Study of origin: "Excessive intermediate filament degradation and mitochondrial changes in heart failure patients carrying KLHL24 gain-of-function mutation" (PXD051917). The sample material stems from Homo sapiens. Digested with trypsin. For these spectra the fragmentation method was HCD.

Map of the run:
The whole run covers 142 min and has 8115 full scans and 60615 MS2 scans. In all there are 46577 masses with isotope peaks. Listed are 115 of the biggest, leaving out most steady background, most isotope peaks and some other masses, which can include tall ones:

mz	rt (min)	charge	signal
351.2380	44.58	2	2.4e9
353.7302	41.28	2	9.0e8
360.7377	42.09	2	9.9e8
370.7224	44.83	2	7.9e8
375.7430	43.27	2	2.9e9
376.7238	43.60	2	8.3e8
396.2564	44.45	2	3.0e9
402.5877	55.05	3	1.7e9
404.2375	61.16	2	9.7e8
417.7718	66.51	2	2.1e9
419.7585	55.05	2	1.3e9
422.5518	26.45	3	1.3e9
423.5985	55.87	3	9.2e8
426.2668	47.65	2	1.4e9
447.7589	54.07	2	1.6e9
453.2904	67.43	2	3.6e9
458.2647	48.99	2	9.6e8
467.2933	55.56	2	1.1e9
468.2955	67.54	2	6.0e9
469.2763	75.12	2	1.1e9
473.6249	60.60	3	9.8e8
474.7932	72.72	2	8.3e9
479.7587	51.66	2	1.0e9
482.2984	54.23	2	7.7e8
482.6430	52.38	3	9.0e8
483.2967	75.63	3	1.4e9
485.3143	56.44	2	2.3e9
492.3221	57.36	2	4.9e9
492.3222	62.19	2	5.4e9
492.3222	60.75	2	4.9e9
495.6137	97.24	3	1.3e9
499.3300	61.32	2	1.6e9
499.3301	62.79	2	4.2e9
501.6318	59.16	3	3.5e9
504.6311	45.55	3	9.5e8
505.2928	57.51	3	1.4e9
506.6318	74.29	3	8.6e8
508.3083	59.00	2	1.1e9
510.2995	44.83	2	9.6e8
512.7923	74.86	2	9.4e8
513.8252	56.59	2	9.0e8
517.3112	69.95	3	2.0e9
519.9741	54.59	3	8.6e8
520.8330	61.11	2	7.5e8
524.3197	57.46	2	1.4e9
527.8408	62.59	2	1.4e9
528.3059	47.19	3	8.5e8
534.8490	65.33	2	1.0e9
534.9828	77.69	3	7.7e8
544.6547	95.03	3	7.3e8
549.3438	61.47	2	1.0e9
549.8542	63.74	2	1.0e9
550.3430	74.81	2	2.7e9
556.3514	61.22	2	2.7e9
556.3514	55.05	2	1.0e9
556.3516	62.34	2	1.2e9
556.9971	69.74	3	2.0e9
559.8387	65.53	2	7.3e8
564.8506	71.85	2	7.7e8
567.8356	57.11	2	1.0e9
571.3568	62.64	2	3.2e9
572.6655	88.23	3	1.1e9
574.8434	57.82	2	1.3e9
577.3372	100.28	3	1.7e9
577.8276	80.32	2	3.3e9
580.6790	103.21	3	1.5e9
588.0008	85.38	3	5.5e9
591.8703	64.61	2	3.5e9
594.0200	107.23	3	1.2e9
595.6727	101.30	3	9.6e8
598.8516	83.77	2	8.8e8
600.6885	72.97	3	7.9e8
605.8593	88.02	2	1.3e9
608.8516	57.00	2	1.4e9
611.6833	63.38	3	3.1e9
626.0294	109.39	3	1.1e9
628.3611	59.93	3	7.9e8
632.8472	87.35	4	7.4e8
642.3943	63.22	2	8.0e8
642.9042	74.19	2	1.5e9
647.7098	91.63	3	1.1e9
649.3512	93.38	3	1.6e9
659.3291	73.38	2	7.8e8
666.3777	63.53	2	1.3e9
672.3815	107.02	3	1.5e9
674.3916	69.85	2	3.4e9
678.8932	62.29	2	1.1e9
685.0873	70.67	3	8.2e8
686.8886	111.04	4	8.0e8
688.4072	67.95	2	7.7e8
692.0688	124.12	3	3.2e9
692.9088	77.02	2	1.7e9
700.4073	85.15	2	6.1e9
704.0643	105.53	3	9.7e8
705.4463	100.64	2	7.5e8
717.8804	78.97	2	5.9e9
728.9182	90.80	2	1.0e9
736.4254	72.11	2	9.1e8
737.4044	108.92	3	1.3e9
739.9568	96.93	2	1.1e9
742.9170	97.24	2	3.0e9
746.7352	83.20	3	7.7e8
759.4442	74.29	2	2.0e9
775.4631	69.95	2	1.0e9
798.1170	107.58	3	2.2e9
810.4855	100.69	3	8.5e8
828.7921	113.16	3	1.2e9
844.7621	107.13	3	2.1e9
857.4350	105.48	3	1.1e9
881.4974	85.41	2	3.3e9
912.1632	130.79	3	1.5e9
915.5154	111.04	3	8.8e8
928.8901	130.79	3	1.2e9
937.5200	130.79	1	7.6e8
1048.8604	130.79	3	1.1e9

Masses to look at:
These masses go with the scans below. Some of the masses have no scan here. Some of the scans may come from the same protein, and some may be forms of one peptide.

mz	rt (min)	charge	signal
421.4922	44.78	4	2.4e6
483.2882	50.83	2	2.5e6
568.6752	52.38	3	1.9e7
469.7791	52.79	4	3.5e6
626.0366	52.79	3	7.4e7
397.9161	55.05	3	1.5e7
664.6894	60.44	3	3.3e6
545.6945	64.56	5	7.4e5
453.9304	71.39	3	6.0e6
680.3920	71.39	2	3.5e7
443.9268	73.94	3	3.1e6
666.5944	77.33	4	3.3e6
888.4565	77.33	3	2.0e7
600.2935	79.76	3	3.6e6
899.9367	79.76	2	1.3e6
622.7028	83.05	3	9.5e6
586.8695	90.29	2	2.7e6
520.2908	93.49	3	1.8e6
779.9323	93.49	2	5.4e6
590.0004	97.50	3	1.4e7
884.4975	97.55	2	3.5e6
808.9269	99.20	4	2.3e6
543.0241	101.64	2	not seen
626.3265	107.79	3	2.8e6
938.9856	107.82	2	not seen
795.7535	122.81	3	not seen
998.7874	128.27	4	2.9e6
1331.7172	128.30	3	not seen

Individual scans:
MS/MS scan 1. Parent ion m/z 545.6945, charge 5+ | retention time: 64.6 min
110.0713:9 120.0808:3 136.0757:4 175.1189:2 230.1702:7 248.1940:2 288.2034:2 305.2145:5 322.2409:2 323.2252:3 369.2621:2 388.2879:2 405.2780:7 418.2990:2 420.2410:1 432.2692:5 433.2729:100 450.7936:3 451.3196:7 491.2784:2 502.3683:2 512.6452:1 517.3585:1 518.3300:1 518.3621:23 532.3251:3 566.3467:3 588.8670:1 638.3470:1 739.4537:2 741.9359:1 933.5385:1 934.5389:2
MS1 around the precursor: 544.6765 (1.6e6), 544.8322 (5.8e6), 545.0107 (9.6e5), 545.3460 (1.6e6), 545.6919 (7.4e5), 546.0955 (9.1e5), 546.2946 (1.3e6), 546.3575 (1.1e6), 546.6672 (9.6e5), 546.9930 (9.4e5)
Fragment annotation: {"y1 +K(tmtpro)": 451.3196, "y2 +D": 566.3467, "b1^2+ +(tmtpro)-K(tmtpro)": 369.2621, "b2^2+ +Y": 450.7936, "b3^2+ +Y": 532.3251, "b4^2+ +L": 588.8670, "Imm-H": 110.0713, "Imm-Y": 136.0757, "tag ion": 305.2145}
Best match: (tmtpro)-K(tmtpro)YYLHDDREGEGSDK(tmtpro) (0.90)
From: Thyroid hormone receptor-associated protein 3 (THRAP3, Q9Y2W1)

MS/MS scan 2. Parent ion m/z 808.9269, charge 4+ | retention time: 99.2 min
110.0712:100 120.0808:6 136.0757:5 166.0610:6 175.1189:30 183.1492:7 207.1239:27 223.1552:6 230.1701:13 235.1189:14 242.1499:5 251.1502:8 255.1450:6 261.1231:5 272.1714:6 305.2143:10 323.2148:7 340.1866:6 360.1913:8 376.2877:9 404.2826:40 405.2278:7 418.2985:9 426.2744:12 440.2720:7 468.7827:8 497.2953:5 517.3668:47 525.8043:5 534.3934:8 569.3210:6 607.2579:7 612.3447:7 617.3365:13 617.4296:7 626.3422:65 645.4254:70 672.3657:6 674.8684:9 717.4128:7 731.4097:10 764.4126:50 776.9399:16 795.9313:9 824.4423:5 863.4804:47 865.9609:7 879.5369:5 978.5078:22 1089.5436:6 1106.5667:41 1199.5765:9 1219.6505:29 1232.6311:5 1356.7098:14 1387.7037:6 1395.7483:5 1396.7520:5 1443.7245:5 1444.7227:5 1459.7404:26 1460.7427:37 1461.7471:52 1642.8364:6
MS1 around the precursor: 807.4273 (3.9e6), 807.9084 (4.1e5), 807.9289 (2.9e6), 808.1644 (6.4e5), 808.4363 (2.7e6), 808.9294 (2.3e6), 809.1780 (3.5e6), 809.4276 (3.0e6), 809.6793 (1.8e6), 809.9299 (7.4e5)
Fragment annotation: {"y1 +R": 175.1189, "y3 +MV": 405.2278, "y6 +PYV": 764.4126, "y7 +V": 863.4804, "y8 +D": 978.5078, "y9 +Q": 1106.5667, "y10 +L": 1219.6505, "y11 +H": 1356.7098, "y14 +GTQ": 1642.8364, "b1 +(tmtpro)-V": 404.2826, "b2 +I": 517.3668, "b3 +Q": 645.4254, "b5 +PH": 879.5369, "b5^2+": 440.2720, "b6^2+ +G": 468.7827, "b7^2+ +G": 497.2953, "b8^2+ +G": 525.8043, "b9^2+ +S": 569.3210, "b10^2+ +N": 626.3422, "b11^2+ +P": 674.8684, "b12^2+ +L": 731.4097, "b13^2+ +E": 795.9313, "b14^2+ +G": 824.4423, "y9-17": 1089.5436, "b10-18^2+": 617.3365, "b15-18^2+": 865.9609, "a1": 376.2877, "a3": 617.4296, "int. PH-28": 207.1239, "int. HL-28": 223.1552, "int. PH": 235.1189, "int. IQ": 242.1499, "int. HL": 251.1502, "int. PY": 261.1231, "int. PLE": 340.1866, "int. VPY": 360.1913, "Imm-H": 110.0712, "Imm-Y": 136.0757, "tag ion": 305.2143}
Best match: (tmtpro)-VIQPHGGGSNPLEGTQHLQDVPYVMVR (0.99)
From: Desmoglein-2 (DSG2, Q14126)

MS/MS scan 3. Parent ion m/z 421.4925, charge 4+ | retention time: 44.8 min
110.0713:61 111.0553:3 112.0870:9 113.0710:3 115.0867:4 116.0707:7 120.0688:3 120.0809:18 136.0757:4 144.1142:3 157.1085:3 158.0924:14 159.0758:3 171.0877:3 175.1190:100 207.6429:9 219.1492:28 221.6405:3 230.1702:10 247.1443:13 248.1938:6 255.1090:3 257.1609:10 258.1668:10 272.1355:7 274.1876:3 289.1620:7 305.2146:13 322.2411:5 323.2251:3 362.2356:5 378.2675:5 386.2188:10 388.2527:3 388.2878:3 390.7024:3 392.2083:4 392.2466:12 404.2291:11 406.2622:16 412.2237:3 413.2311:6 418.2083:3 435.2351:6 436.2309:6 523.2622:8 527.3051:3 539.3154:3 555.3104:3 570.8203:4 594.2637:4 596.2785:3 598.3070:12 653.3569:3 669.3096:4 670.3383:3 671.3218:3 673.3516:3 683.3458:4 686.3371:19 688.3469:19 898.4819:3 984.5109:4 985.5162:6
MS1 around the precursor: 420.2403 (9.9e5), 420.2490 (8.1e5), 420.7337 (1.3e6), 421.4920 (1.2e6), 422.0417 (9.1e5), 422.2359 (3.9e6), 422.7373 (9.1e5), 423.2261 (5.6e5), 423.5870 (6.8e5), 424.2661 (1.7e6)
Fragment annotation: {"y1 +R": 175.1190, "y3 +PY": 435.2351, "y6^2+ +GEK(tmtpro)": 527.3051, "y7^2+ +S": 570.8203, "b1 +(tmtpro)-T": 406.2622, "y1-18": 157.1085, "y1-17": 158.0924, "y3-17": 418.2083, "a1": 378.2675, "Imm-H": 110.0713, "Imm-R-17": 112.0870, "Imm-Y": 136.0757, "tag ion": 305.2146}
Best match: (tmtpro)-THSGEK(tmtpro)PYR (0.99)
From: Zinc finger protein 48 (ZNF48, Q96MX3) (or a close relative)

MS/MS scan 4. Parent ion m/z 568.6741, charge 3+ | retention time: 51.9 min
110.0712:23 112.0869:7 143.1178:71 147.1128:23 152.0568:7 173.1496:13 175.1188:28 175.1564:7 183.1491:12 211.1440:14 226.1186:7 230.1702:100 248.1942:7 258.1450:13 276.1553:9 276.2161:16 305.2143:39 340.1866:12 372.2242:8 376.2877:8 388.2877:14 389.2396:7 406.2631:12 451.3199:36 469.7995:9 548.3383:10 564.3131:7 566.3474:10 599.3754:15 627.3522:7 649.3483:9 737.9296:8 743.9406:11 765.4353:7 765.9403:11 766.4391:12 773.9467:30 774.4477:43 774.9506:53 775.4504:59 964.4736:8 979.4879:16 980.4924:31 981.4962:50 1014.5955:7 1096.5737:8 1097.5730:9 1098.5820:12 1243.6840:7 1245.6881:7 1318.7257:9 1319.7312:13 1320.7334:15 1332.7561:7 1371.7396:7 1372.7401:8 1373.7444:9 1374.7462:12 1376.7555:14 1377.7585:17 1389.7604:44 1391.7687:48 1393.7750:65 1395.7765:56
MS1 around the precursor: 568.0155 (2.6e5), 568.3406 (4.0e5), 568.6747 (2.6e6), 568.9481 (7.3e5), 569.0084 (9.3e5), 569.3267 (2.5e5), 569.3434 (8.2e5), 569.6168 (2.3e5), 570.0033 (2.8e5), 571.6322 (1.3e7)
Fragment annotation: {"y1 +K(tmtpro)": 451.3199, "y2 +D": 566.3474, "b1 +(tmtpro)-T": 406.2631, "b3 +EN": 649.3483, "b6^2+ +GK(tmtpro)D": 627.3522, "y2-18": 548.3383, "tag ion": 305.2143}
Best match: (tmtpro)-TENGK(tmtpro)DK(tmtpro) (0.60)
From: Thyroid hormone receptor-associated protein 3 (THRAP3, Q9Y2W1), if the peptide is right

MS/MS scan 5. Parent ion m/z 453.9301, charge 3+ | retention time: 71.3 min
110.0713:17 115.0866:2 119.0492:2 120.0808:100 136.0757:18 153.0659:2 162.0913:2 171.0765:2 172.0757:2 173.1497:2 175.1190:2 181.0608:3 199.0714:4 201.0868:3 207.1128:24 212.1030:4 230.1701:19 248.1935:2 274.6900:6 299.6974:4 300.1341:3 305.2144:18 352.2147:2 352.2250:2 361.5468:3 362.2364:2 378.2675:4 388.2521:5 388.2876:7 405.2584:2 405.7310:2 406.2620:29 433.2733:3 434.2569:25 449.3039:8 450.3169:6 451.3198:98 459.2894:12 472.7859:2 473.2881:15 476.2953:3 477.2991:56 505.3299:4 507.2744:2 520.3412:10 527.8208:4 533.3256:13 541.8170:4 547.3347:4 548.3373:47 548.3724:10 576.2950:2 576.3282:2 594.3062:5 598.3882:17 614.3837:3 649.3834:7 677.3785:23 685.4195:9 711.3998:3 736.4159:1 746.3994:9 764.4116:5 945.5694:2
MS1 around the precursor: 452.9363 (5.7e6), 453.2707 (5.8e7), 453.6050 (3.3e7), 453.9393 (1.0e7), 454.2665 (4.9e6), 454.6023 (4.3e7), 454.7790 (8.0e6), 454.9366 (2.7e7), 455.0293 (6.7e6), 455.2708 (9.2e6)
Fragment annotation: {"y1 +K(tmtpro)": 451.3198, "y2 +P": 548.3724, "y2^2+": 274.6900, "b2 +(tmtpro)-SD": 507.2744, "b3 +S": 594.3062, "b3-18": 576.2950, "Imm-F": 120.0808, "tag ion": 305.2144}
Best match: (tmtpro)-SDSFAPK(tmtpro) (0.75)
From: Thyroid hormone receptor-associated protein 3 (THRAP3, Q9Y2W1), if the peptide is right

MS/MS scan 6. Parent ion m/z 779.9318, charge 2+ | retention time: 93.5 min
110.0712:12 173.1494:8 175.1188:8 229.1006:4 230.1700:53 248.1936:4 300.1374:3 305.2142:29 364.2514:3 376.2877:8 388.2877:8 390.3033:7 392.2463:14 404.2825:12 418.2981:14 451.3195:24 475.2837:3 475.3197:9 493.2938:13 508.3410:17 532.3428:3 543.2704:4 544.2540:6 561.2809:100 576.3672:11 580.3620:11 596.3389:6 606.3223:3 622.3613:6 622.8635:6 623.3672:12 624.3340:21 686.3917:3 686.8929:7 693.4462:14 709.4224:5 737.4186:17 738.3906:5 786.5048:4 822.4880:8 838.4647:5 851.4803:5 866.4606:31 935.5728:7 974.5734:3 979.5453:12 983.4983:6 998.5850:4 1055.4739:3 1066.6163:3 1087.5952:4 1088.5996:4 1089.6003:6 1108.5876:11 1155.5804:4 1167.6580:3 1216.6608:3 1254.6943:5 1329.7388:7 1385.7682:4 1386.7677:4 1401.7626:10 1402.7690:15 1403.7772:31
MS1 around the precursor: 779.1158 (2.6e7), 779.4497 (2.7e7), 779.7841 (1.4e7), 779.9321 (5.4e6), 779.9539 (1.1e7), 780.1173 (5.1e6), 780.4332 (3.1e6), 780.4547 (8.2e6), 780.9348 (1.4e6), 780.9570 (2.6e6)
Fragment annotation: {"y1 +R": 175.1188, "y5": 561.2809, "y9": 983.4983, "y11 +AT": 1155.5804, "b1 +(tmtpro)-V": 404.2825, "b2 +A": 475.3197, "b3 +T": 576.3672, "b5 +PL": 786.5048, "b7 +PD": 998.5850, "y5-18": 543.2704, "y5-17": 544.2540, "a1": 376.2877, "int. PMA": 300.1374, "tag ion": 305.2142}
Best match: (tmtpro)-VATPLPDPMASR (0.99)
From: Desmoglein-2 (DSG2, Q14126)

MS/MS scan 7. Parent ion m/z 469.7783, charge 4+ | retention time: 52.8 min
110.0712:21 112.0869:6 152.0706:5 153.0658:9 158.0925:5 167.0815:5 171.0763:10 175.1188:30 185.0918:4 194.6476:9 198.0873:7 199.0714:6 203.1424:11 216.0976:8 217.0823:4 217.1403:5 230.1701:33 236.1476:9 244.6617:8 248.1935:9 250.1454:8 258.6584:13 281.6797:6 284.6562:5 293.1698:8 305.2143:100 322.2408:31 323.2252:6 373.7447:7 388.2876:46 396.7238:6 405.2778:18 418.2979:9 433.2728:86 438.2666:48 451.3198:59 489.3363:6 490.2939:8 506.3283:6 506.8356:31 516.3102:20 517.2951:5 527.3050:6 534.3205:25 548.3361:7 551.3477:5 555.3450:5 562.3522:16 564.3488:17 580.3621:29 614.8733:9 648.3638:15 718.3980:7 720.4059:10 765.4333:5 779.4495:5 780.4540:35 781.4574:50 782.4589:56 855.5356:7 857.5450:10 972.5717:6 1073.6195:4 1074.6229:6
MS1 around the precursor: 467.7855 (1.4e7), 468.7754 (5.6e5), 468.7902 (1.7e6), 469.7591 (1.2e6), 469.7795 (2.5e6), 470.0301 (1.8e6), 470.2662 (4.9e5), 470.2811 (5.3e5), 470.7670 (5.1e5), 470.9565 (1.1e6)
Fragment annotation: {"y1 +K(tmtpro)": 451.3198, "y2 +E": 580.3621, "y3^2+ +K(tmtpro)": 506.8356, "y4^2+ +D": 564.3488, "y5^2+ +T": 614.8733, "b1 +(tmtpro)-Q": 433.2728, "b2 +T": 534.3205, "b3 +N": 648.3638, "y2-18": 562.3522, "y2-18^2+": 281.6797, "y4-18^2+": 555.3450, "b2-18": 516.3102, "b2-17": 517.2951, "a1": 405.2778, "a2": 506.3283, "tag ion": 305.2143}
Best match: (tmtpro)-QTNTDK(tmtpro)EK(tmtpro) (0.99)
From: Thyroid hormone receptor-associated protein 3 (THRAP3, Q9Y2W1)

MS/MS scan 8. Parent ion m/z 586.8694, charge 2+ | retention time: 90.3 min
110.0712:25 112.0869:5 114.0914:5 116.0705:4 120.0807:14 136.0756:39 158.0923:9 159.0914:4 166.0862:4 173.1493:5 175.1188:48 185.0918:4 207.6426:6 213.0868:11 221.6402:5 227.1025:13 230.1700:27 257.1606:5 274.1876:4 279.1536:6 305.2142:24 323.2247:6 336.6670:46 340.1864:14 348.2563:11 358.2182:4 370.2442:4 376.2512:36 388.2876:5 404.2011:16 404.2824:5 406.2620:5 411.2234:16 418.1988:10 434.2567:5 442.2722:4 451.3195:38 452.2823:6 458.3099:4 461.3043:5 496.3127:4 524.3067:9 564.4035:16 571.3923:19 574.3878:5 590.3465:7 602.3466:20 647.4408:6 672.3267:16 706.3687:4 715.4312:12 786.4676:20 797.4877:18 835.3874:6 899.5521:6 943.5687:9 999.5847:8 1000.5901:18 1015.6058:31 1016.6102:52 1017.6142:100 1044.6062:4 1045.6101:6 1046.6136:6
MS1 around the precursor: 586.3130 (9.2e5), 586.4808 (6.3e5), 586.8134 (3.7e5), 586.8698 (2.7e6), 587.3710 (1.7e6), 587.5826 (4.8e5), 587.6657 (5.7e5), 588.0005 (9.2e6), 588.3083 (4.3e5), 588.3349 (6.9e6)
Fragment annotation: {"y1 +R": 175.1188, "y2 +V": 274.1876, "y4 +AL": 458.3099, "y5 +L": 571.3923, "y7 +PE": 797.4877, "b1 +(tmtpro)-A": 376.2512, "b3 +PE": 602.3466, "b4 +L": 715.4312, "b5 +A": 786.4676, "b6 +L": 899.5521, "y1-17": 158.0923, "y2-17": 257.1606, "y3-17": 370.2442, "a1": 348.2563, "int. PEL": 340.1864, "int. PELA": 411.2234, "int. PELAL": 524.3067, "Imm-R-17": 112.0869, "tag ion": 305.2142}
Best match: (tmtpro)-APELALVR (0.99)
From: 1-phosphatidylinositol 4,5-bisphosphate phosphodiesterase delta-3 (PLCD3, Q8N3E9)

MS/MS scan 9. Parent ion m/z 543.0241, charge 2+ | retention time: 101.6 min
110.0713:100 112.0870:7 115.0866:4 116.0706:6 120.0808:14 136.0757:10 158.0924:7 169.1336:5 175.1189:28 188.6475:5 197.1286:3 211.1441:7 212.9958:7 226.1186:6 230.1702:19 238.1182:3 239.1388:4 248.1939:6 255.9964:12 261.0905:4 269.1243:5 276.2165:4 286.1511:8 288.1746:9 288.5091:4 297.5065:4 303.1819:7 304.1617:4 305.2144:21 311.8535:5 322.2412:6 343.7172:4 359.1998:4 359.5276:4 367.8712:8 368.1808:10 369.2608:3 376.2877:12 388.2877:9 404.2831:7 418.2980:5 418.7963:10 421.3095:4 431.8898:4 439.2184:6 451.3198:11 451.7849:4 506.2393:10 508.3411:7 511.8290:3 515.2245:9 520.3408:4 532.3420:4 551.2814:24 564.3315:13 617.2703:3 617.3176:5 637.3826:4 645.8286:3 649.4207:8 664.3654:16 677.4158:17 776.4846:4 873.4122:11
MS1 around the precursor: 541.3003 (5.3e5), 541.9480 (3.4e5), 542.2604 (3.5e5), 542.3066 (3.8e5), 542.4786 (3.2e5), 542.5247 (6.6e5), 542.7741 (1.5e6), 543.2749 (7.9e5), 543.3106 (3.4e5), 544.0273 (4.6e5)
Fragment annotation: no ion series assigned
Best match: unidentified

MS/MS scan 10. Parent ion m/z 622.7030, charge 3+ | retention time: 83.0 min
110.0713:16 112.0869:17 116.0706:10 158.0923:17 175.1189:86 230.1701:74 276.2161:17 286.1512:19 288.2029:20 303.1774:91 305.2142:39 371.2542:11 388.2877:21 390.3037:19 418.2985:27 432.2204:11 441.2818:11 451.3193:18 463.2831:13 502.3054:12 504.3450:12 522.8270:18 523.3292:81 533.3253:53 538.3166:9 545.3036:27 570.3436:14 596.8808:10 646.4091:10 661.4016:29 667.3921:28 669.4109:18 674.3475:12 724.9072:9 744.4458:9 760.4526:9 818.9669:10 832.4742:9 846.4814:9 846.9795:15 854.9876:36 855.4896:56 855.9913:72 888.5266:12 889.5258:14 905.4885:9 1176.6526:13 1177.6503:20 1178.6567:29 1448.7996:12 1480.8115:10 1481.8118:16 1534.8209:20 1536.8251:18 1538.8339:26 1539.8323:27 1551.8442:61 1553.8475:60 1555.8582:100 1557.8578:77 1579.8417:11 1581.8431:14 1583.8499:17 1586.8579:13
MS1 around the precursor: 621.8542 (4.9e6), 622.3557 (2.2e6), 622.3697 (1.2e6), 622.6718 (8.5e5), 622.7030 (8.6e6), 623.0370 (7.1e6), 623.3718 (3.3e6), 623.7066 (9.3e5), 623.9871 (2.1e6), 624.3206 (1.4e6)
Fragment annotation: {"y1 +R": 175.1189, "y2 +Q": 303.1774, "y3 +E": 432.2204, "y4 +I": 545.3036, "y5 +E": 674.3475, "y8^2+ +INK(tmtpro)": 667.3921, "y9 +D": 1448.7996, "y9^2+": 724.9072, "b1 +(tmtpro)-I": 418.2985, "b2 +D": 533.3253, "b3 +I": 646.4091, "b4 +N": 760.4526, "b5^2+ +K(tmtpro)": 596.8808, "b6^2+ +E": 661.4016, "y1-17": 158.0923, "y2-17": 286.1512, "a1": 390.3037, "Imm-R-17": 112.0869, "tag ion": 305.2142}
Best match: (tmtpro)-IDINK(tmtpro)EIEQR (0.99)
From: Desmoglein-2 (DSG2, Q14126)

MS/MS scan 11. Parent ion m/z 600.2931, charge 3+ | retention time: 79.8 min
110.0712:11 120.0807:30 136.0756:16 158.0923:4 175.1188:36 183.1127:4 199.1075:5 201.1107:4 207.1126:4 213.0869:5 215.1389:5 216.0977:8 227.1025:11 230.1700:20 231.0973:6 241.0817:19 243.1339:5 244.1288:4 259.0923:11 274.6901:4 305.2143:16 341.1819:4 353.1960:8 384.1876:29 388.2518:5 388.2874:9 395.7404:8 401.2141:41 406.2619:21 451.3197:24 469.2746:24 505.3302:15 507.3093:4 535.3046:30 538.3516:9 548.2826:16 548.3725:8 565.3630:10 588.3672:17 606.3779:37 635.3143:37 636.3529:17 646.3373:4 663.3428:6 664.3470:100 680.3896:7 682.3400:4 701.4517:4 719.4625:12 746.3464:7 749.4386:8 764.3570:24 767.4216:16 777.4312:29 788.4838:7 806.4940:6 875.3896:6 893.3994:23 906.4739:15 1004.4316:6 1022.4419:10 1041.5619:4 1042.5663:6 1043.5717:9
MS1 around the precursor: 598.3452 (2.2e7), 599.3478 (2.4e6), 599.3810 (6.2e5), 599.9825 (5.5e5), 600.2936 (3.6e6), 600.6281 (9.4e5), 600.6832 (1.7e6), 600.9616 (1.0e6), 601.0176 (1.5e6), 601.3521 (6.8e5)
Fragment annotation: {"y1 +R": 175.1188, "y3 +PE": 401.2141, "y3^2+": 201.1107, "y4 +F": 548.2826, "y5 +S": 635.3143, "y6 +E": 764.3570, "y7 +E": 893.3994, "y8 +E": 1022.4419, "b1 +(tmtpro)-T": 406.2619, "b2 +E": 535.3046, "b3 +E": 664.3470, "b4 +L": 777.4312, "b5 +E": 906.4739, "y1-17": 158.0923, "y3-17": 384.1876, "y6-18": 746.3464, "y7-18": 875.3896, "y8-18": 1004.4316, "b3-18": 646.3373, "a2": 507.3093, "a3": 636.3529, "a4": 749.4386, "int. PE-28": 199.1075, "int. EL-28": 215.1389, "int. PE": 227.1025, "int. EE-28": 231.0973, "int. EE-18": 241.0817, "int. EL": 243.1339, "int. EE": 259.0923, "Imm-F": 120.0807, "tag ion": 305.2143}
Best match: (tmtpro)-TEELEEESFPER (0.99)
From: Thyroid hormone receptor-associated protein 3 (THRAP3, Q9Y2W1)
Probable co-eluting peptide: (tmtpro)-TVTISQVSDNK(tmtpro) (3+, m/z 600.68): y1 451.3197, b2 505.3302, y2 565.3630, b3 606.3779, y3 680.3896, b4 719.4625, y4 767.4216, b5 806.4940

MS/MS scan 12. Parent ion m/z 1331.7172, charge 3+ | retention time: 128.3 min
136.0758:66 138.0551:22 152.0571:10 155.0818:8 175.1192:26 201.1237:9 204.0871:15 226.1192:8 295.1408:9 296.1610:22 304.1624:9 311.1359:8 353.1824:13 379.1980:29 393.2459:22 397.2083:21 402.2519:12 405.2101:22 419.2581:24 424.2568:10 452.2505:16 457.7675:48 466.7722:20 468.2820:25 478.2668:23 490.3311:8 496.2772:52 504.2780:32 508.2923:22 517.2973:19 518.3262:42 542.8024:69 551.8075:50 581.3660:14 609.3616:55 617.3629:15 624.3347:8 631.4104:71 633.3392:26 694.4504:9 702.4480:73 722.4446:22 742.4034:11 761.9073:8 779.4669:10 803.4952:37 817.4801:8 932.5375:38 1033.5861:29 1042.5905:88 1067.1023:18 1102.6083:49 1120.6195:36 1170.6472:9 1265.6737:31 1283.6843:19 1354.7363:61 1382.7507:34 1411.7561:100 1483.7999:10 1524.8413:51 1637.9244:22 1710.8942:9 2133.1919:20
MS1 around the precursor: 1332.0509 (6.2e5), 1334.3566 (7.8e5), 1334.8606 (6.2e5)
Fragment annotation: {"y1 +R": 175.1192, "y2 +E": 304.1624, "y3 +T": 405.2101, "y4 +V": 504.2780, "y5 +I": 617.3629, "y7 +SL": 817.4801, "y9 +PQ": 1042.5905, "y10 +Q": 1170.6472, "y12 +PS": 1354.7363, "y13 +G": 1411.7561, "y14 +L": 1524.8413, "y15 +I": 1637.9244, "y20": 2133.1919, "y20^2+": 1067.1023, "b1 +(tmtpro)-N": 419.2581, "b2 +V": 518.3262, "b3 +I": 631.4104, "b4 +A": 702.4480, "b5 +T": 803.4952, "b6 +E": 932.5375, "b7 +T": 1033.5861, "b8 +S": 1120.6195, "b9 +Y": 1283.6843, "b10 +V": 1382.7507, "b11 +T": 1483.7999, "b8-18": 1102.6083, "b9-18": 1265.6737, "b14-18": 1710.8942, "a2": 490.3311, "int. GP": 155.0818, "int. VT": 201.1237, "int. QP": 226.1192, "int. PPT": 296.1610, "int. PPTT": 397.2083, "int. PPTTV": 496.2772, "int. PPTTVI": 609.3616, "Imm-Y": 136.0758}
Best match: (tmtpro)-NVIATETSYVTGSTMPPTTVILGPSQPQSLIVTER at M+1 (0.99)
From: Desmoglein-2 (DSG2, Q14126)

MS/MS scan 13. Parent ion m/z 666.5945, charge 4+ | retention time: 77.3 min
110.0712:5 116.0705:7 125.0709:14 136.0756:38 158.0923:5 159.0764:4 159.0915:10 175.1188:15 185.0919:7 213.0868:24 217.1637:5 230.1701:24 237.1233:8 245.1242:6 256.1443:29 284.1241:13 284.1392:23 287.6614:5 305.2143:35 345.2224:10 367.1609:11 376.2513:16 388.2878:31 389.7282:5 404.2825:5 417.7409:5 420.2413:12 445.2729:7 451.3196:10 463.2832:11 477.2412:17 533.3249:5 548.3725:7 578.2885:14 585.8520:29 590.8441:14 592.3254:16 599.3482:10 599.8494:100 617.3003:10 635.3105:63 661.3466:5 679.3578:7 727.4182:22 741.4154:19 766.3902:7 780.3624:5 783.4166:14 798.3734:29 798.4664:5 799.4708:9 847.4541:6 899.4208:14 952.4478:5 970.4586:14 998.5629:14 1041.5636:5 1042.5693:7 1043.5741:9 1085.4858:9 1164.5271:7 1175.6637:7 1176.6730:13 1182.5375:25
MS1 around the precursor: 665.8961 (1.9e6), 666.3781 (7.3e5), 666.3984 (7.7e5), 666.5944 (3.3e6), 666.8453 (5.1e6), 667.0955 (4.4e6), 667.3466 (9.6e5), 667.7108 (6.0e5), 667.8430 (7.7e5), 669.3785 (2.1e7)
Fragment annotation: {"y1 +R": 175.1188, "y5": 477.2412, "y6 +T": 578.2885, "y7 +G": 635.3105, "y8 +Y": 798.3734, "y9 +T": 899.4208, "y10 +A": 970.4586, "y11 +D": 1085.4858, "y12 +P": 1182.5375, "b1 +(tmtpro)-A": 376.2513, "b2 +S": 463.2832, "b3 +E": 592.3254, "b4 +S": 679.3578, "b5 +S": 766.3902, "b6^2+ +K(tmtpro)": 599.8494, "b8^2+ +PW": 741.4154, "b10^2+ +PD": 847.4541, "y1-17": 158.0923, "y2-17": 245.1242, "y7-18": 617.3003, "y8-18": 780.3624, "y10-18": 952.4478, "y12-18": 1164.5271, "b2-18": 445.2729, "b4-18": 661.3466, "b6-18^2+": 590.8441, "int. GT": 159.0764, "int. PD-28": 185.0919, "int. PD": 213.0868, "int. PW-28": 256.1443, "int. PDA": 284.1241, "int. PW": 284.1392, "Imm-Y": 136.0756, "Imm-W": 159.0915, "tag ion": 305.2143}
Best match: (tmtpro)-ASESSK(tmtpro)PWPDATYGTGSASR (0.99)
From: Thyroid hormone receptor-associated protein 3 (THRAP3, Q9Y2W1)

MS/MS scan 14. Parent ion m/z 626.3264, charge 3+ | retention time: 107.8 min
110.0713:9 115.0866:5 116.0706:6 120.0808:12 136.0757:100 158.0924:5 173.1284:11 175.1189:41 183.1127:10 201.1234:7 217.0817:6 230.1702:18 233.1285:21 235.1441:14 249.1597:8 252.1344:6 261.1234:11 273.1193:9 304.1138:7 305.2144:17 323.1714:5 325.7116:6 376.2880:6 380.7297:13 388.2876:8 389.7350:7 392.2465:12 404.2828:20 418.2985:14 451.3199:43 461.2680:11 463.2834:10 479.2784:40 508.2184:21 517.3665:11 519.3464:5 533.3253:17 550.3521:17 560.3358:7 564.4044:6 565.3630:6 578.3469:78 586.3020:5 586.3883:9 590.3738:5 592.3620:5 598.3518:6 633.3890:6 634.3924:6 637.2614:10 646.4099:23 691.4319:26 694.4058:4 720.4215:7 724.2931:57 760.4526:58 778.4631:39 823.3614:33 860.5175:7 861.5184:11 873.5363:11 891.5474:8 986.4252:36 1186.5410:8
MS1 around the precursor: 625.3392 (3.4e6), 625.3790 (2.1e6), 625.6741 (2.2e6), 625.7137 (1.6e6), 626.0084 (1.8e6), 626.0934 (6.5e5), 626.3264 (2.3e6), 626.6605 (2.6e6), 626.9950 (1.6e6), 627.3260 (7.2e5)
Fragment annotation: {"y1 +R": 175.1189, "y4 +SMD": 508.2184, "y5 +E": 637.2614, "y6 +S": 724.2931, "y7 +V": 823.3614, "y8 +Y": 986.4252, "y10 +SI": 1186.5410, "b1 +(tmtpro)-S": 392.2465, "b2 +S": 479.2784, "b3 +V": 578.3469, "b4 +I": 691.4319, "b5 +S": 778.4631, "b6 +I": 891.5474, "y1-17": 158.0924, "y2-17": 273.1193, "b2-18": 461.2680, "b3-18": 560.3358, "b5-18": 760.4526, "b6-18": 873.5363, "a3": 550.3521, "int. IS-28": 173.1284, "int. IS-18": 183.1127, "int. IS": 201.1234, "int. SE": 217.0817, "int. SES": 304.1138, "Imm-Y": 136.0757, "tag ion": 305.2144}
Best match: (tmtpro)-SSVISIYVSESMDR (0.99)
From: Desmoglein-2 (DSG2, Q14126)

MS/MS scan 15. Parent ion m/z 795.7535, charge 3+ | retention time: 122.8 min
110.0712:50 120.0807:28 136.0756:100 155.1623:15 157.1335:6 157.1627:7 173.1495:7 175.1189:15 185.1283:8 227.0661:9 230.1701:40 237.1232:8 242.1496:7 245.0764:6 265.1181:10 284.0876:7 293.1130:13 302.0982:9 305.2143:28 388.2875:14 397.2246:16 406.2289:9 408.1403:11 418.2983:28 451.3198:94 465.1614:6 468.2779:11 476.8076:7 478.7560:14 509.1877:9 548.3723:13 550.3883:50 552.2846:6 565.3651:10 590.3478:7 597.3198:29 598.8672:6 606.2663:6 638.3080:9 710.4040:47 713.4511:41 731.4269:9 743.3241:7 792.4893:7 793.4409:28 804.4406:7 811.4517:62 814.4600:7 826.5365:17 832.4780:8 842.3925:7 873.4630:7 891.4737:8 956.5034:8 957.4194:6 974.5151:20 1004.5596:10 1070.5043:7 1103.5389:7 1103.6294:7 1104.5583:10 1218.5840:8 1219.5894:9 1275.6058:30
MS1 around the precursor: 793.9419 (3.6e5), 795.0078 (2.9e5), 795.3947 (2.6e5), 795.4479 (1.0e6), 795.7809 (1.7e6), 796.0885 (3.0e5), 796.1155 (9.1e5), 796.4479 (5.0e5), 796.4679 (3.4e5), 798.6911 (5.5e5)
Fragment annotation: {"y1 +R": 175.1189, "y5": 606.2663, "y6 +H": 743.3241, "y7 +V": 842.3925, "y8 +D": 957.4194, "y9 +L": 1070.5043, "b1 +(tmtpro)-L": 418.2983, "b4 +PTD": 731.4269, "b5 +T": 832.4780, "b5-18": 814.4600, "Imm-H": 110.0712, "tag ion": 305.2143}
Best match: (tmtpro)-LPTDTLQELLDVHAAC(cam)ER (0.90)
From: Guanylate-binding protein 4 (GBP4, Q96PP9)
Probable co-eluting peptide: (tmtpro)-YEITYEDGVAILYVK(tmtpro) (3+, m/z 795.45): y1 451.3198, y2 550.3883, b2 597.3198, b3 710.4040, y3 713.4511, b4 811.4517, y4 826.5365, b5 974.5151, b7 1218.5840, b8 1275.6058

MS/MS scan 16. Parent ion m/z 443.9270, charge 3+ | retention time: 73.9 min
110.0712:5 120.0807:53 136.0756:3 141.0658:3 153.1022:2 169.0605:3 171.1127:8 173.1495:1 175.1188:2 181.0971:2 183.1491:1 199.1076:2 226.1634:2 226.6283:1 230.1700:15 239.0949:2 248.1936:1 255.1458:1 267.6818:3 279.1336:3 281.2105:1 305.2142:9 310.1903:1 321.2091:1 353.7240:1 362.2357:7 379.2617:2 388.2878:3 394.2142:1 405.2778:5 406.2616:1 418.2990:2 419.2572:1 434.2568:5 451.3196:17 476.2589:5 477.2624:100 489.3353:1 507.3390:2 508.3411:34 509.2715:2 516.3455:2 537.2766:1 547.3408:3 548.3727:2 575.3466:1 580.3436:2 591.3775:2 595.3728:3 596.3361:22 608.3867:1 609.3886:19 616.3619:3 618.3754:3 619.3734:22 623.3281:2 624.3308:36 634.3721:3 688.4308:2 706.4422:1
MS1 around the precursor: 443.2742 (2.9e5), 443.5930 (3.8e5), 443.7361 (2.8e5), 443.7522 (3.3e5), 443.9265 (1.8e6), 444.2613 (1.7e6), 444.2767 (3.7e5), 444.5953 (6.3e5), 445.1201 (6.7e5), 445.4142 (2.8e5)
Fragment annotation: {"y1 +K(tmtpro)": 451.3196, "y1^2+": 226.1634, "y2 +G": 508.3411, "y3 +T": 609.3886, "y4 +P": 706.4422, "y4^2+": 353.7240, "b1 +(tmtpro)-G": 362.2357, "b2 +D": 477.2624, "b3 +F": 624.3308, "y3-18": 591.3775, "y4-18": 688.4308, "y6-17^2+": 476.2589, "a3": 596.3361, "int. PT-28": 171.1127, "int. PT-18": 181.0971, "int. PT": 199.1076, "Imm-F": 120.0807, "tag ion": 305.2142}
Best match: (tmtpro)-GDFPTGK(tmtpro) (0.99)
From: Thyroid hormone receptor-associated protein 3 (THRAP3, Q9Y2W1)

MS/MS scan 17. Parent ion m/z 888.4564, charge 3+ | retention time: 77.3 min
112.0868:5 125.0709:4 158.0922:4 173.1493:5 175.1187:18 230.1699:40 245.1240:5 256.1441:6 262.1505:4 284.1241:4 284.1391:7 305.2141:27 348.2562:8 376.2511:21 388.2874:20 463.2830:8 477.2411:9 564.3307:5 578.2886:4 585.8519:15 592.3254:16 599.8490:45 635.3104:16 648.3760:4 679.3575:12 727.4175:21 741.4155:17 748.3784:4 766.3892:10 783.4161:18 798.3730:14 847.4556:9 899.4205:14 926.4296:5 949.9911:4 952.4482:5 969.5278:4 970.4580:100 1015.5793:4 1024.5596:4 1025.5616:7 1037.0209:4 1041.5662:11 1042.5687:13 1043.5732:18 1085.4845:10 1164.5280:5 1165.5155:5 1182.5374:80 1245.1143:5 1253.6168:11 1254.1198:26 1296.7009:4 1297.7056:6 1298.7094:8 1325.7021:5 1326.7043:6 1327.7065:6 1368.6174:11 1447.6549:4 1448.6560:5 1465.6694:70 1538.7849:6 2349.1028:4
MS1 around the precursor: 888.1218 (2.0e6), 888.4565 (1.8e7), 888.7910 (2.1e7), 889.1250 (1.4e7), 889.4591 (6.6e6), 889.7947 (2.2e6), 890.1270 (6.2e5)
Same neutral mass as scan 13, in a different charge state and at about the same time. Shared peaks include scan 13's y5, y6, y7, y8, y9, y10, y11 and y12.
Fragment annotation: {"y1 +R": 175.1187, "y2 +S": 262.1505, "y5 +GSA": 477.2411, "y6 +T": 578.2886, "y7 +G": 635.3104, "y8 +Y": 798.3730, "y9 +T": 899.4205, "y10 +A": 970.4580, "y11 +D": 1085.4845, "y12 +P": 1182.5374, "y13 +W": 1368.6174, "y14 +P": 1465.6694, "b1 +(tmtpro)-A": 376.2511, "b2 +S": 463.2830, "b3 +E": 592.3254, "b4 +S": 679.3575, "b5 +S": 766.3892, "b6^2+ +K(tmtpro)": 599.8490, "b7^2+ +P": 648.3760, "b8^2+ +W": 741.4155, "b10^2+ +PD": 847.4556, "b19^2+": 1245.1143, "y1-17": 158.0922, "y2-17": 245.1240, "y10-18": 952.4482, "y12-18": 1164.5280, "y12-17": 1165.5155, "y14-18": 1447.6549, "b5-18": 748.3784, "a1": 348.2562, "a3": 564.3307, "int. PW-28": 256.1441, "int. PDA": 284.1241, "int. PW": 284.1391, "Imm-R-17": 112.0868, "tag ion": 305.2141, "y14-18 isotope": 1448.6560}
Best match: (tmtpro)-ASESSK(tmtpro)PWPDATYGTGSASR (0.99)
From: Thyroid hormone receptor-associated protein 3 (THRAP3, Q9Y2W1)

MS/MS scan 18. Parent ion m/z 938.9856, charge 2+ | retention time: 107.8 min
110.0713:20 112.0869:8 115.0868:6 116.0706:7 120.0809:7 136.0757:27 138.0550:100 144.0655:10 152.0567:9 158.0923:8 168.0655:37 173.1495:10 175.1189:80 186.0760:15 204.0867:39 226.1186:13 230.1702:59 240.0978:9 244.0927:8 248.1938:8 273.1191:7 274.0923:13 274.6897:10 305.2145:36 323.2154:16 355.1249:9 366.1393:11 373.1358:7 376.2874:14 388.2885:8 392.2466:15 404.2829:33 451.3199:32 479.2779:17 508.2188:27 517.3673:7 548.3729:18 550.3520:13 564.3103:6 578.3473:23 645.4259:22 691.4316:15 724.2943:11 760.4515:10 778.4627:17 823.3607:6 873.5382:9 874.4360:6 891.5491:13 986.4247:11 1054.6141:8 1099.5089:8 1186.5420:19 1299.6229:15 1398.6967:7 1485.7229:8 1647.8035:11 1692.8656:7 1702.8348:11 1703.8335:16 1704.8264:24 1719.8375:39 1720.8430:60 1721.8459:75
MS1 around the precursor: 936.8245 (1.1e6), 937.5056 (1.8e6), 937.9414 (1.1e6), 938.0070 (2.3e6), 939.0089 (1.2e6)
The same neutral mass as scan 14, in a different charge state and at about the same time. Recurring here: that scan's b5, b6, y1, y4, y6, y7, y8 and y10.
Fragment annotation: {"y1 +R": 175.1189, "y4 +SMD": 508.2188, "y6 +SE": 724.2943, "y7 +V": 823.3607, "y8 +Y": 986.4247, "y9 +I": 1099.5089, "y10 +S": 1186.5420, "y11 +I": 1299.6229, "y12 +V": 1398.6967, "y13 +S": 1485.7229, "b1 +(tmtpro)-S": 392.2466, "b2 +S": 479.2779, "b3 +V": 578.3473, "b4 +I": 691.4316, "b5 +S": 778.4627, "b6 +I": 891.5491, "b7 +Y": 1054.6141, "y1-17": 158.0923, "y2-17": 273.1191, "b5-18": 760.4515, "b6-18": 873.5382, "a3": 550.3520, "Imm-R-17": 112.0869, "Imm-Y": 136.0757, "tag ion": 305.2145}
Best match: (tmtpro)-SSVISIYVSESMDR (0.99)
From: Desmoglein-2 (DSG2, Q14126)

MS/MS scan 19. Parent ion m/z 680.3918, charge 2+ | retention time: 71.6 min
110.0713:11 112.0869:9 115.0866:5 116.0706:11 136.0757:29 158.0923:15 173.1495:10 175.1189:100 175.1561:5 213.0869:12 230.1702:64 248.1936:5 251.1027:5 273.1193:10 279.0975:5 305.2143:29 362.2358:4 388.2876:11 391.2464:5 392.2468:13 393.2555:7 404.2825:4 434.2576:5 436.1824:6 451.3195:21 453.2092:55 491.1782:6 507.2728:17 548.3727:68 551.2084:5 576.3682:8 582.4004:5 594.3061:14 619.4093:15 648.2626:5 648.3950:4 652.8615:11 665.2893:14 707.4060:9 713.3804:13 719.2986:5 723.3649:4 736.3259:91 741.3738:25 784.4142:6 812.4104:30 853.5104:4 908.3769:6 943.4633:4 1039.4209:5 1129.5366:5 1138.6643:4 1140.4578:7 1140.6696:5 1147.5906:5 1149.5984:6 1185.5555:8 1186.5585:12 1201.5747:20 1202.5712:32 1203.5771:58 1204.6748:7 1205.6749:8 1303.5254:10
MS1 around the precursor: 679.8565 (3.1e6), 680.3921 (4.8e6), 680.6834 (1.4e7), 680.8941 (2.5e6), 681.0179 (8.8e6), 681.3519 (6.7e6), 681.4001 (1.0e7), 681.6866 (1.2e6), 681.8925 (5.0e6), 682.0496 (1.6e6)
Fragment annotation: {"y1 +K(tmtpro)": 451.3195, "y2 +P": 548.3727, "y3 +A": 619.4093, "y5 +SF": 853.5104, "b1 +(tmtpro)-S": 392.2468, "b2 +D": 507.2728, "b3 +S": 594.3061, "b4 +F": 741.3738, "b5 +A": 812.4104, "b4-18": 723.3649, "a4": 713.3804, "a5": 784.4142, "tag ion": 305.2143}
Best match: (tmtpro)-SDSFAPK(tmtpro) (0.99)
From: Thyroid hormone receptor-associated protein 3 (THRAP3, Q9Y2W1)

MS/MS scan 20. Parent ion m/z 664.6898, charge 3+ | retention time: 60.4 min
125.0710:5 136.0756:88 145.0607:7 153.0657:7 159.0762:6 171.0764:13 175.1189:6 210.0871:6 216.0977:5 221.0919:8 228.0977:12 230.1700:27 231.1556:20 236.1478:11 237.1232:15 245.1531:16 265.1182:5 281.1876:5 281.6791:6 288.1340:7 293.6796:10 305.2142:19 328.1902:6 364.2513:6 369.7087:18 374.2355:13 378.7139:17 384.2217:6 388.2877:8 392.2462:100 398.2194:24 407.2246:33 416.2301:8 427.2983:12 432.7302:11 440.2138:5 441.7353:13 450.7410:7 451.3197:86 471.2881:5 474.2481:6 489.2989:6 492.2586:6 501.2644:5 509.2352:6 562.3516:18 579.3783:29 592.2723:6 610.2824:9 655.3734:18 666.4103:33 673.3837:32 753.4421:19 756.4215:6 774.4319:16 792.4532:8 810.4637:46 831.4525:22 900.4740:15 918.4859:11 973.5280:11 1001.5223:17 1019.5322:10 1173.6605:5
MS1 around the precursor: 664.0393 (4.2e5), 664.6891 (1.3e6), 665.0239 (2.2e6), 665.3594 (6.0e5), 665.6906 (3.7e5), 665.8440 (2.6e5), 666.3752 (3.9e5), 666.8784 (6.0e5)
Fragment annotation: {"y1 +K(tmtpro)": 451.3197, "y2 +Q": 579.3783, "y3 +S": 666.4103, "y4 +S": 753.4421, "y5 +G": 810.4637, "y6 +Y": 973.5280, "b1 +(tmtpro)-S": 392.2462, "b2 +P": 489.2989, "b4 +PS": 673.3837, "b5 +T": 774.4319, "b6 +G": 831.4525, "b7 +S": 918.4859, "b8 +T": 1019.5322, "y2-17": 562.3516, "y2-17^2+": 281.6791, "y5-18": 792.4532, "b2-18": 471.2881, "b4-18": 655.3734, "b5-18": 756.4215, "b7-18": 900.4740, "b8-18": 1001.5223, "a1": 364.2513, "int. GS": 145.0607, "int. TG": 159.0762, "int. SQ": 216.0977, "int. YG": 221.0919, "int. TY-28": 237.1232, "int. TY": 265.1182, "int. PPSTG": 440.2138, "Imm-Y": 136.0756, "tag ion": 305.2142}
Best match: (tmtpro)-SPPSTGSTYGSSQK(tmtpro) (0.99)
From: Thyroid hormone receptor-associated protein 3 (THRAP3, Q9Y2W1)

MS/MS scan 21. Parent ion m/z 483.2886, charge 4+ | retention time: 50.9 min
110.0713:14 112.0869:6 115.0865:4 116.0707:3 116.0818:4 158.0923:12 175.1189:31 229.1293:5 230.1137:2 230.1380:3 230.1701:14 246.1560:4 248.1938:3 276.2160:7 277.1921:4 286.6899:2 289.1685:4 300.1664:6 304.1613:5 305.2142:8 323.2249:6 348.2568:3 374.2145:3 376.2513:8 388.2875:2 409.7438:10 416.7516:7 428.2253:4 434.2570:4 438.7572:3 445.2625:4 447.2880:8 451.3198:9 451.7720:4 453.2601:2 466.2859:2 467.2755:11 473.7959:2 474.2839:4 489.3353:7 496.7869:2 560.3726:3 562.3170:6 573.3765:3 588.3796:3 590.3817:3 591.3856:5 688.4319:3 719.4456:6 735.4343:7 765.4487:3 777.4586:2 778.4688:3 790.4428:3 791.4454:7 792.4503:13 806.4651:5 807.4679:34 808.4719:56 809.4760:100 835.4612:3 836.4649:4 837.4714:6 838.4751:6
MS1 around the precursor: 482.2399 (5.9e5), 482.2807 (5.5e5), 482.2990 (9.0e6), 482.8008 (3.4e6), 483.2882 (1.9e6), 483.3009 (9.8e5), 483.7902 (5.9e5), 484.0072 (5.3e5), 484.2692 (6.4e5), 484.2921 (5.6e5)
Fragment annotation: no ion series assigned
Best match: not identified

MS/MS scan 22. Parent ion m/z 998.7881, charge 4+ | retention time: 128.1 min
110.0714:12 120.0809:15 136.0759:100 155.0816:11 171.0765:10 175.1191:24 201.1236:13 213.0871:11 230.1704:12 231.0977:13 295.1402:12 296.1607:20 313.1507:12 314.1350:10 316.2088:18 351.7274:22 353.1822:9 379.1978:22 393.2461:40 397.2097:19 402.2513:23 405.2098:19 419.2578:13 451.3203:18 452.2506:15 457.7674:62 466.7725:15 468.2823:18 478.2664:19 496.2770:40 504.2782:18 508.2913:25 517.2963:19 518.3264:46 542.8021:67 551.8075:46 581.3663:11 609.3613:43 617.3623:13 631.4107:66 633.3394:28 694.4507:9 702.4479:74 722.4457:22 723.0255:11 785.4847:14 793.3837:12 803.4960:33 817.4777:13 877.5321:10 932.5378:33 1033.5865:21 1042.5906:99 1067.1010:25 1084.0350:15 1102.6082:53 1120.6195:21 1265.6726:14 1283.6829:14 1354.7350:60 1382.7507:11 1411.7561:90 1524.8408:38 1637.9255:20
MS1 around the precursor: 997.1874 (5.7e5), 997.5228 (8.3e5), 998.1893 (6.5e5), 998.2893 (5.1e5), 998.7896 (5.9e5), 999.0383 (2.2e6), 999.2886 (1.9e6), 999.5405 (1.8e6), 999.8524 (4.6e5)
Fragment annotation: {"y1 +R": 175.1191, "y3 +TE": 405.2098, "y4 +V": 504.2782, "y5 +I": 617.3623, "y7 +SL": 817.4777, "y9 +PQ": 1042.5906, "y12 +PSQ": 1354.7350, "y13 +G": 1411.7561, "y14 +L": 1524.8408, "y15 +I": 1637.9255, "y20^2+": 1067.1010, "b1 +(tmtpro)-N": 419.2578, "b2 +V": 518.3264, "b3 +I": 631.4107, "b4 +A": 702.4479, "b5 +T": 803.4960, "b6 +E": 932.5378, "b7 +T": 1033.5865, "b8 +S": 1120.6195, "b9 +Y": 1283.6829, "b10 +V": 1382.7507, "b5-18": 785.4847, "b8-18": 1102.6082, "b9-18": 1265.6726, "int. GP": 155.0816, "int. VT": 201.1236, "int. TE-18": 213.0871, "int. TE": 231.0977, "int. PSQ-18": 295.1402, "int. PPT": 296.1607, "int. PSQ": 313.1507, "int. PPTT": 397.2097, "int. PPTTV": 496.2770, "int. PPTTVI": 609.3613, "Imm-Y": 136.0759}
Best match: (tmtpro)-NVIATETSYVTGSTMPPTTVILGPSQPQSLIVTER (0.99)
From: Desmoglein-2 (DSG2, Q14126)

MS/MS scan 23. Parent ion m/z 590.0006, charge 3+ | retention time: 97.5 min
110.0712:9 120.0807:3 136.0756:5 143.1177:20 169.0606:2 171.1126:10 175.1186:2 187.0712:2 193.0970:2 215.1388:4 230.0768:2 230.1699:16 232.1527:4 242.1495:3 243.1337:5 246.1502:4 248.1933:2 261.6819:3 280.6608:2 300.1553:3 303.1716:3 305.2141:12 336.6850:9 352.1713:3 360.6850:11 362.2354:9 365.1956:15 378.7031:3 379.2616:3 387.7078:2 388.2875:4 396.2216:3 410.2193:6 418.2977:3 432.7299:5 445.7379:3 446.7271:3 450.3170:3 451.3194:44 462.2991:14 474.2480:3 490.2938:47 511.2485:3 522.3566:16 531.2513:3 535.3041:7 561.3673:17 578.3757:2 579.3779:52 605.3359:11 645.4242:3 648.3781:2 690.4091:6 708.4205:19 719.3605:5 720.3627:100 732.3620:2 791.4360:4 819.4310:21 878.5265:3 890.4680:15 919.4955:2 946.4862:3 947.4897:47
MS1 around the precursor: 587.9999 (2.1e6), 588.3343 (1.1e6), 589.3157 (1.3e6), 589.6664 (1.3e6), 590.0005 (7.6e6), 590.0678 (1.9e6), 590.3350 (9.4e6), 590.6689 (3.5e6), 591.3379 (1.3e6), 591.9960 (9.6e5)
Fragment annotation: {"y1 +K(tmtpro)": 451.3194, "y2 +A": 522.3566, "y2^2+": 261.6819, "y3 +G": 579.3779, "y4 +E": 708.4205, "y6 +GL": 878.5265, "b2 +(tmtpro)-WN": 605.3359, "b3 +D": 720.3627, "b4 +V": 819.4310, "b5 +A": 890.4680, "b6 +G": 947.4897, "y3-18": 561.3673, "y4-18": 690.4091, "a4": 791.4360, "a6": 919.4955, "int. VA-28": 143.1177, "int. EG-18": 169.0606, "int. VA": 171.1126, "int. EG": 187.0712, "int. LE-28": 215.1388, "int. ND": 230.0768, "int. AGL": 242.1495, "int. LE": 243.1337, "int. GLE": 300.1553, "tag ion": 305.2141}
Best match: (tmtpro)-WNDVAGLEGAK(tmtpro) (0.99)
From: Vacuolar protein sorting-associated protein 4A (VPS4A, Q9UN37)

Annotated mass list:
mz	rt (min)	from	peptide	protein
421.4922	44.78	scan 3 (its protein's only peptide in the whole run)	(tmtpro)-THSGEK(tmtpro)PYR	ZNF48 (or a close relative) (rests on one peptide)
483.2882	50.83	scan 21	unknown	-
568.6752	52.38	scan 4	(tmtpro)-TENGK(tmtpro)DK(tmtpro) (uncertain)	THRAP3, if the peptide is right
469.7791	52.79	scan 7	(tmtpro)-QTNTDK(tmtpro)EK(tmtpro)	THRAP3
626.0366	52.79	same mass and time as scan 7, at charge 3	(tmtpro)-QTNTDK(tmtpro)EK(tmtpro)	THRAP3
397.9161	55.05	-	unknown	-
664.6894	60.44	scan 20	(tmtpro)-SPPSTGSTYGSSQK(tmtpro)	THRAP3
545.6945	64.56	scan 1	(tmtpro)-K(tmtpro)YYLHDDREGEGSDK(tmtpro)	THRAP3
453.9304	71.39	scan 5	(tmtpro)-SDSFAPK(tmtpro) (uncertain)	THRAP3, if the peptide is right
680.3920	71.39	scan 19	(tmtpro)-SDSFAPK(tmtpro)	THRAP3
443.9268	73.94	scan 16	(tmtpro)-GDFPTGK(tmtpro)	THRAP3
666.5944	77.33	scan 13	(tmtpro)-ASESSK(tmtpro)PWPDATYGTGSASR	THRAP3
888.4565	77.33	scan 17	(tmtpro)-ASESSK(tmtpro)PWPDATYGTGSASR	THRAP3
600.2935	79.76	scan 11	(tmtpro)-TEELEEESFPER	THRAP3
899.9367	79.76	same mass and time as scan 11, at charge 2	(tmtpro)-TEELEEESFPER	THRAP3
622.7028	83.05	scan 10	(tmtpro)-IDINK(tmtpro)EIEQR	DSG2
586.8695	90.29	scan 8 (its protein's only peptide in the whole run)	(tmtpro)-APELALVR	PLCD3 (rests on one peptide)
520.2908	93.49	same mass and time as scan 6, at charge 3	(tmtpro)-VATPLPDPMASR	DSG2
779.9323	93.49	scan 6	(tmtpro)-VATPLPDPMASR	DSG2
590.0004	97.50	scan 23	(tmtpro)-WNDVAGLEGAK(tmtpro)	VPS4A
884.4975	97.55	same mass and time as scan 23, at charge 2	(tmtpro)-WNDVAGLEGAK(tmtpro)	VPS4A
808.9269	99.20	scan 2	(tmtpro)-VIQPHGGGSNPLEGTQHLQDVPYVMVR	DSG2
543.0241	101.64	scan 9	unknown	-
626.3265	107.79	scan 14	(tmtpro)-SSVISIYVSESMDR	DSG2
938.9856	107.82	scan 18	(tmtpro)-SSVISIYVSESMDR	DSG2
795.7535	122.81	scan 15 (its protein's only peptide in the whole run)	(tmtpro)-LPTDTLQELLDVHAAC(cam)ER	GBP4 (rests on one peptide)
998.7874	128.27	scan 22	(tmtpro)-NVIATETSYVTGSTMPPTTVILGPSQPQSLIVTER	DSG2
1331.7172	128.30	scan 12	(tmtpro)-NVIATETSYVTGSTMPPTTVILGPSQPQSLIVTER at M+1	DSG2

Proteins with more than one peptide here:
- Scans 1, 7, 11, 13, 16, 17, 19 and 20: 7 peptides of Thyroid hormone receptor-associated protein 3 (THRAP3, Q9Y2W1). These scans cover residues 216-235, 320-333, 364-371, 390-396, 487-498, 552-558 and 879-893 of its 955 residues. Scans 4 and 5 may belong here too.
- Scans 2, 6, 10, 12, 14, 18 and 22: 5 peptides of Desmoglein-2 (DSG2, Q14126). These scans cover residues 390-403, 845-854, 920-966 and 991-1017 of its 1118 residues.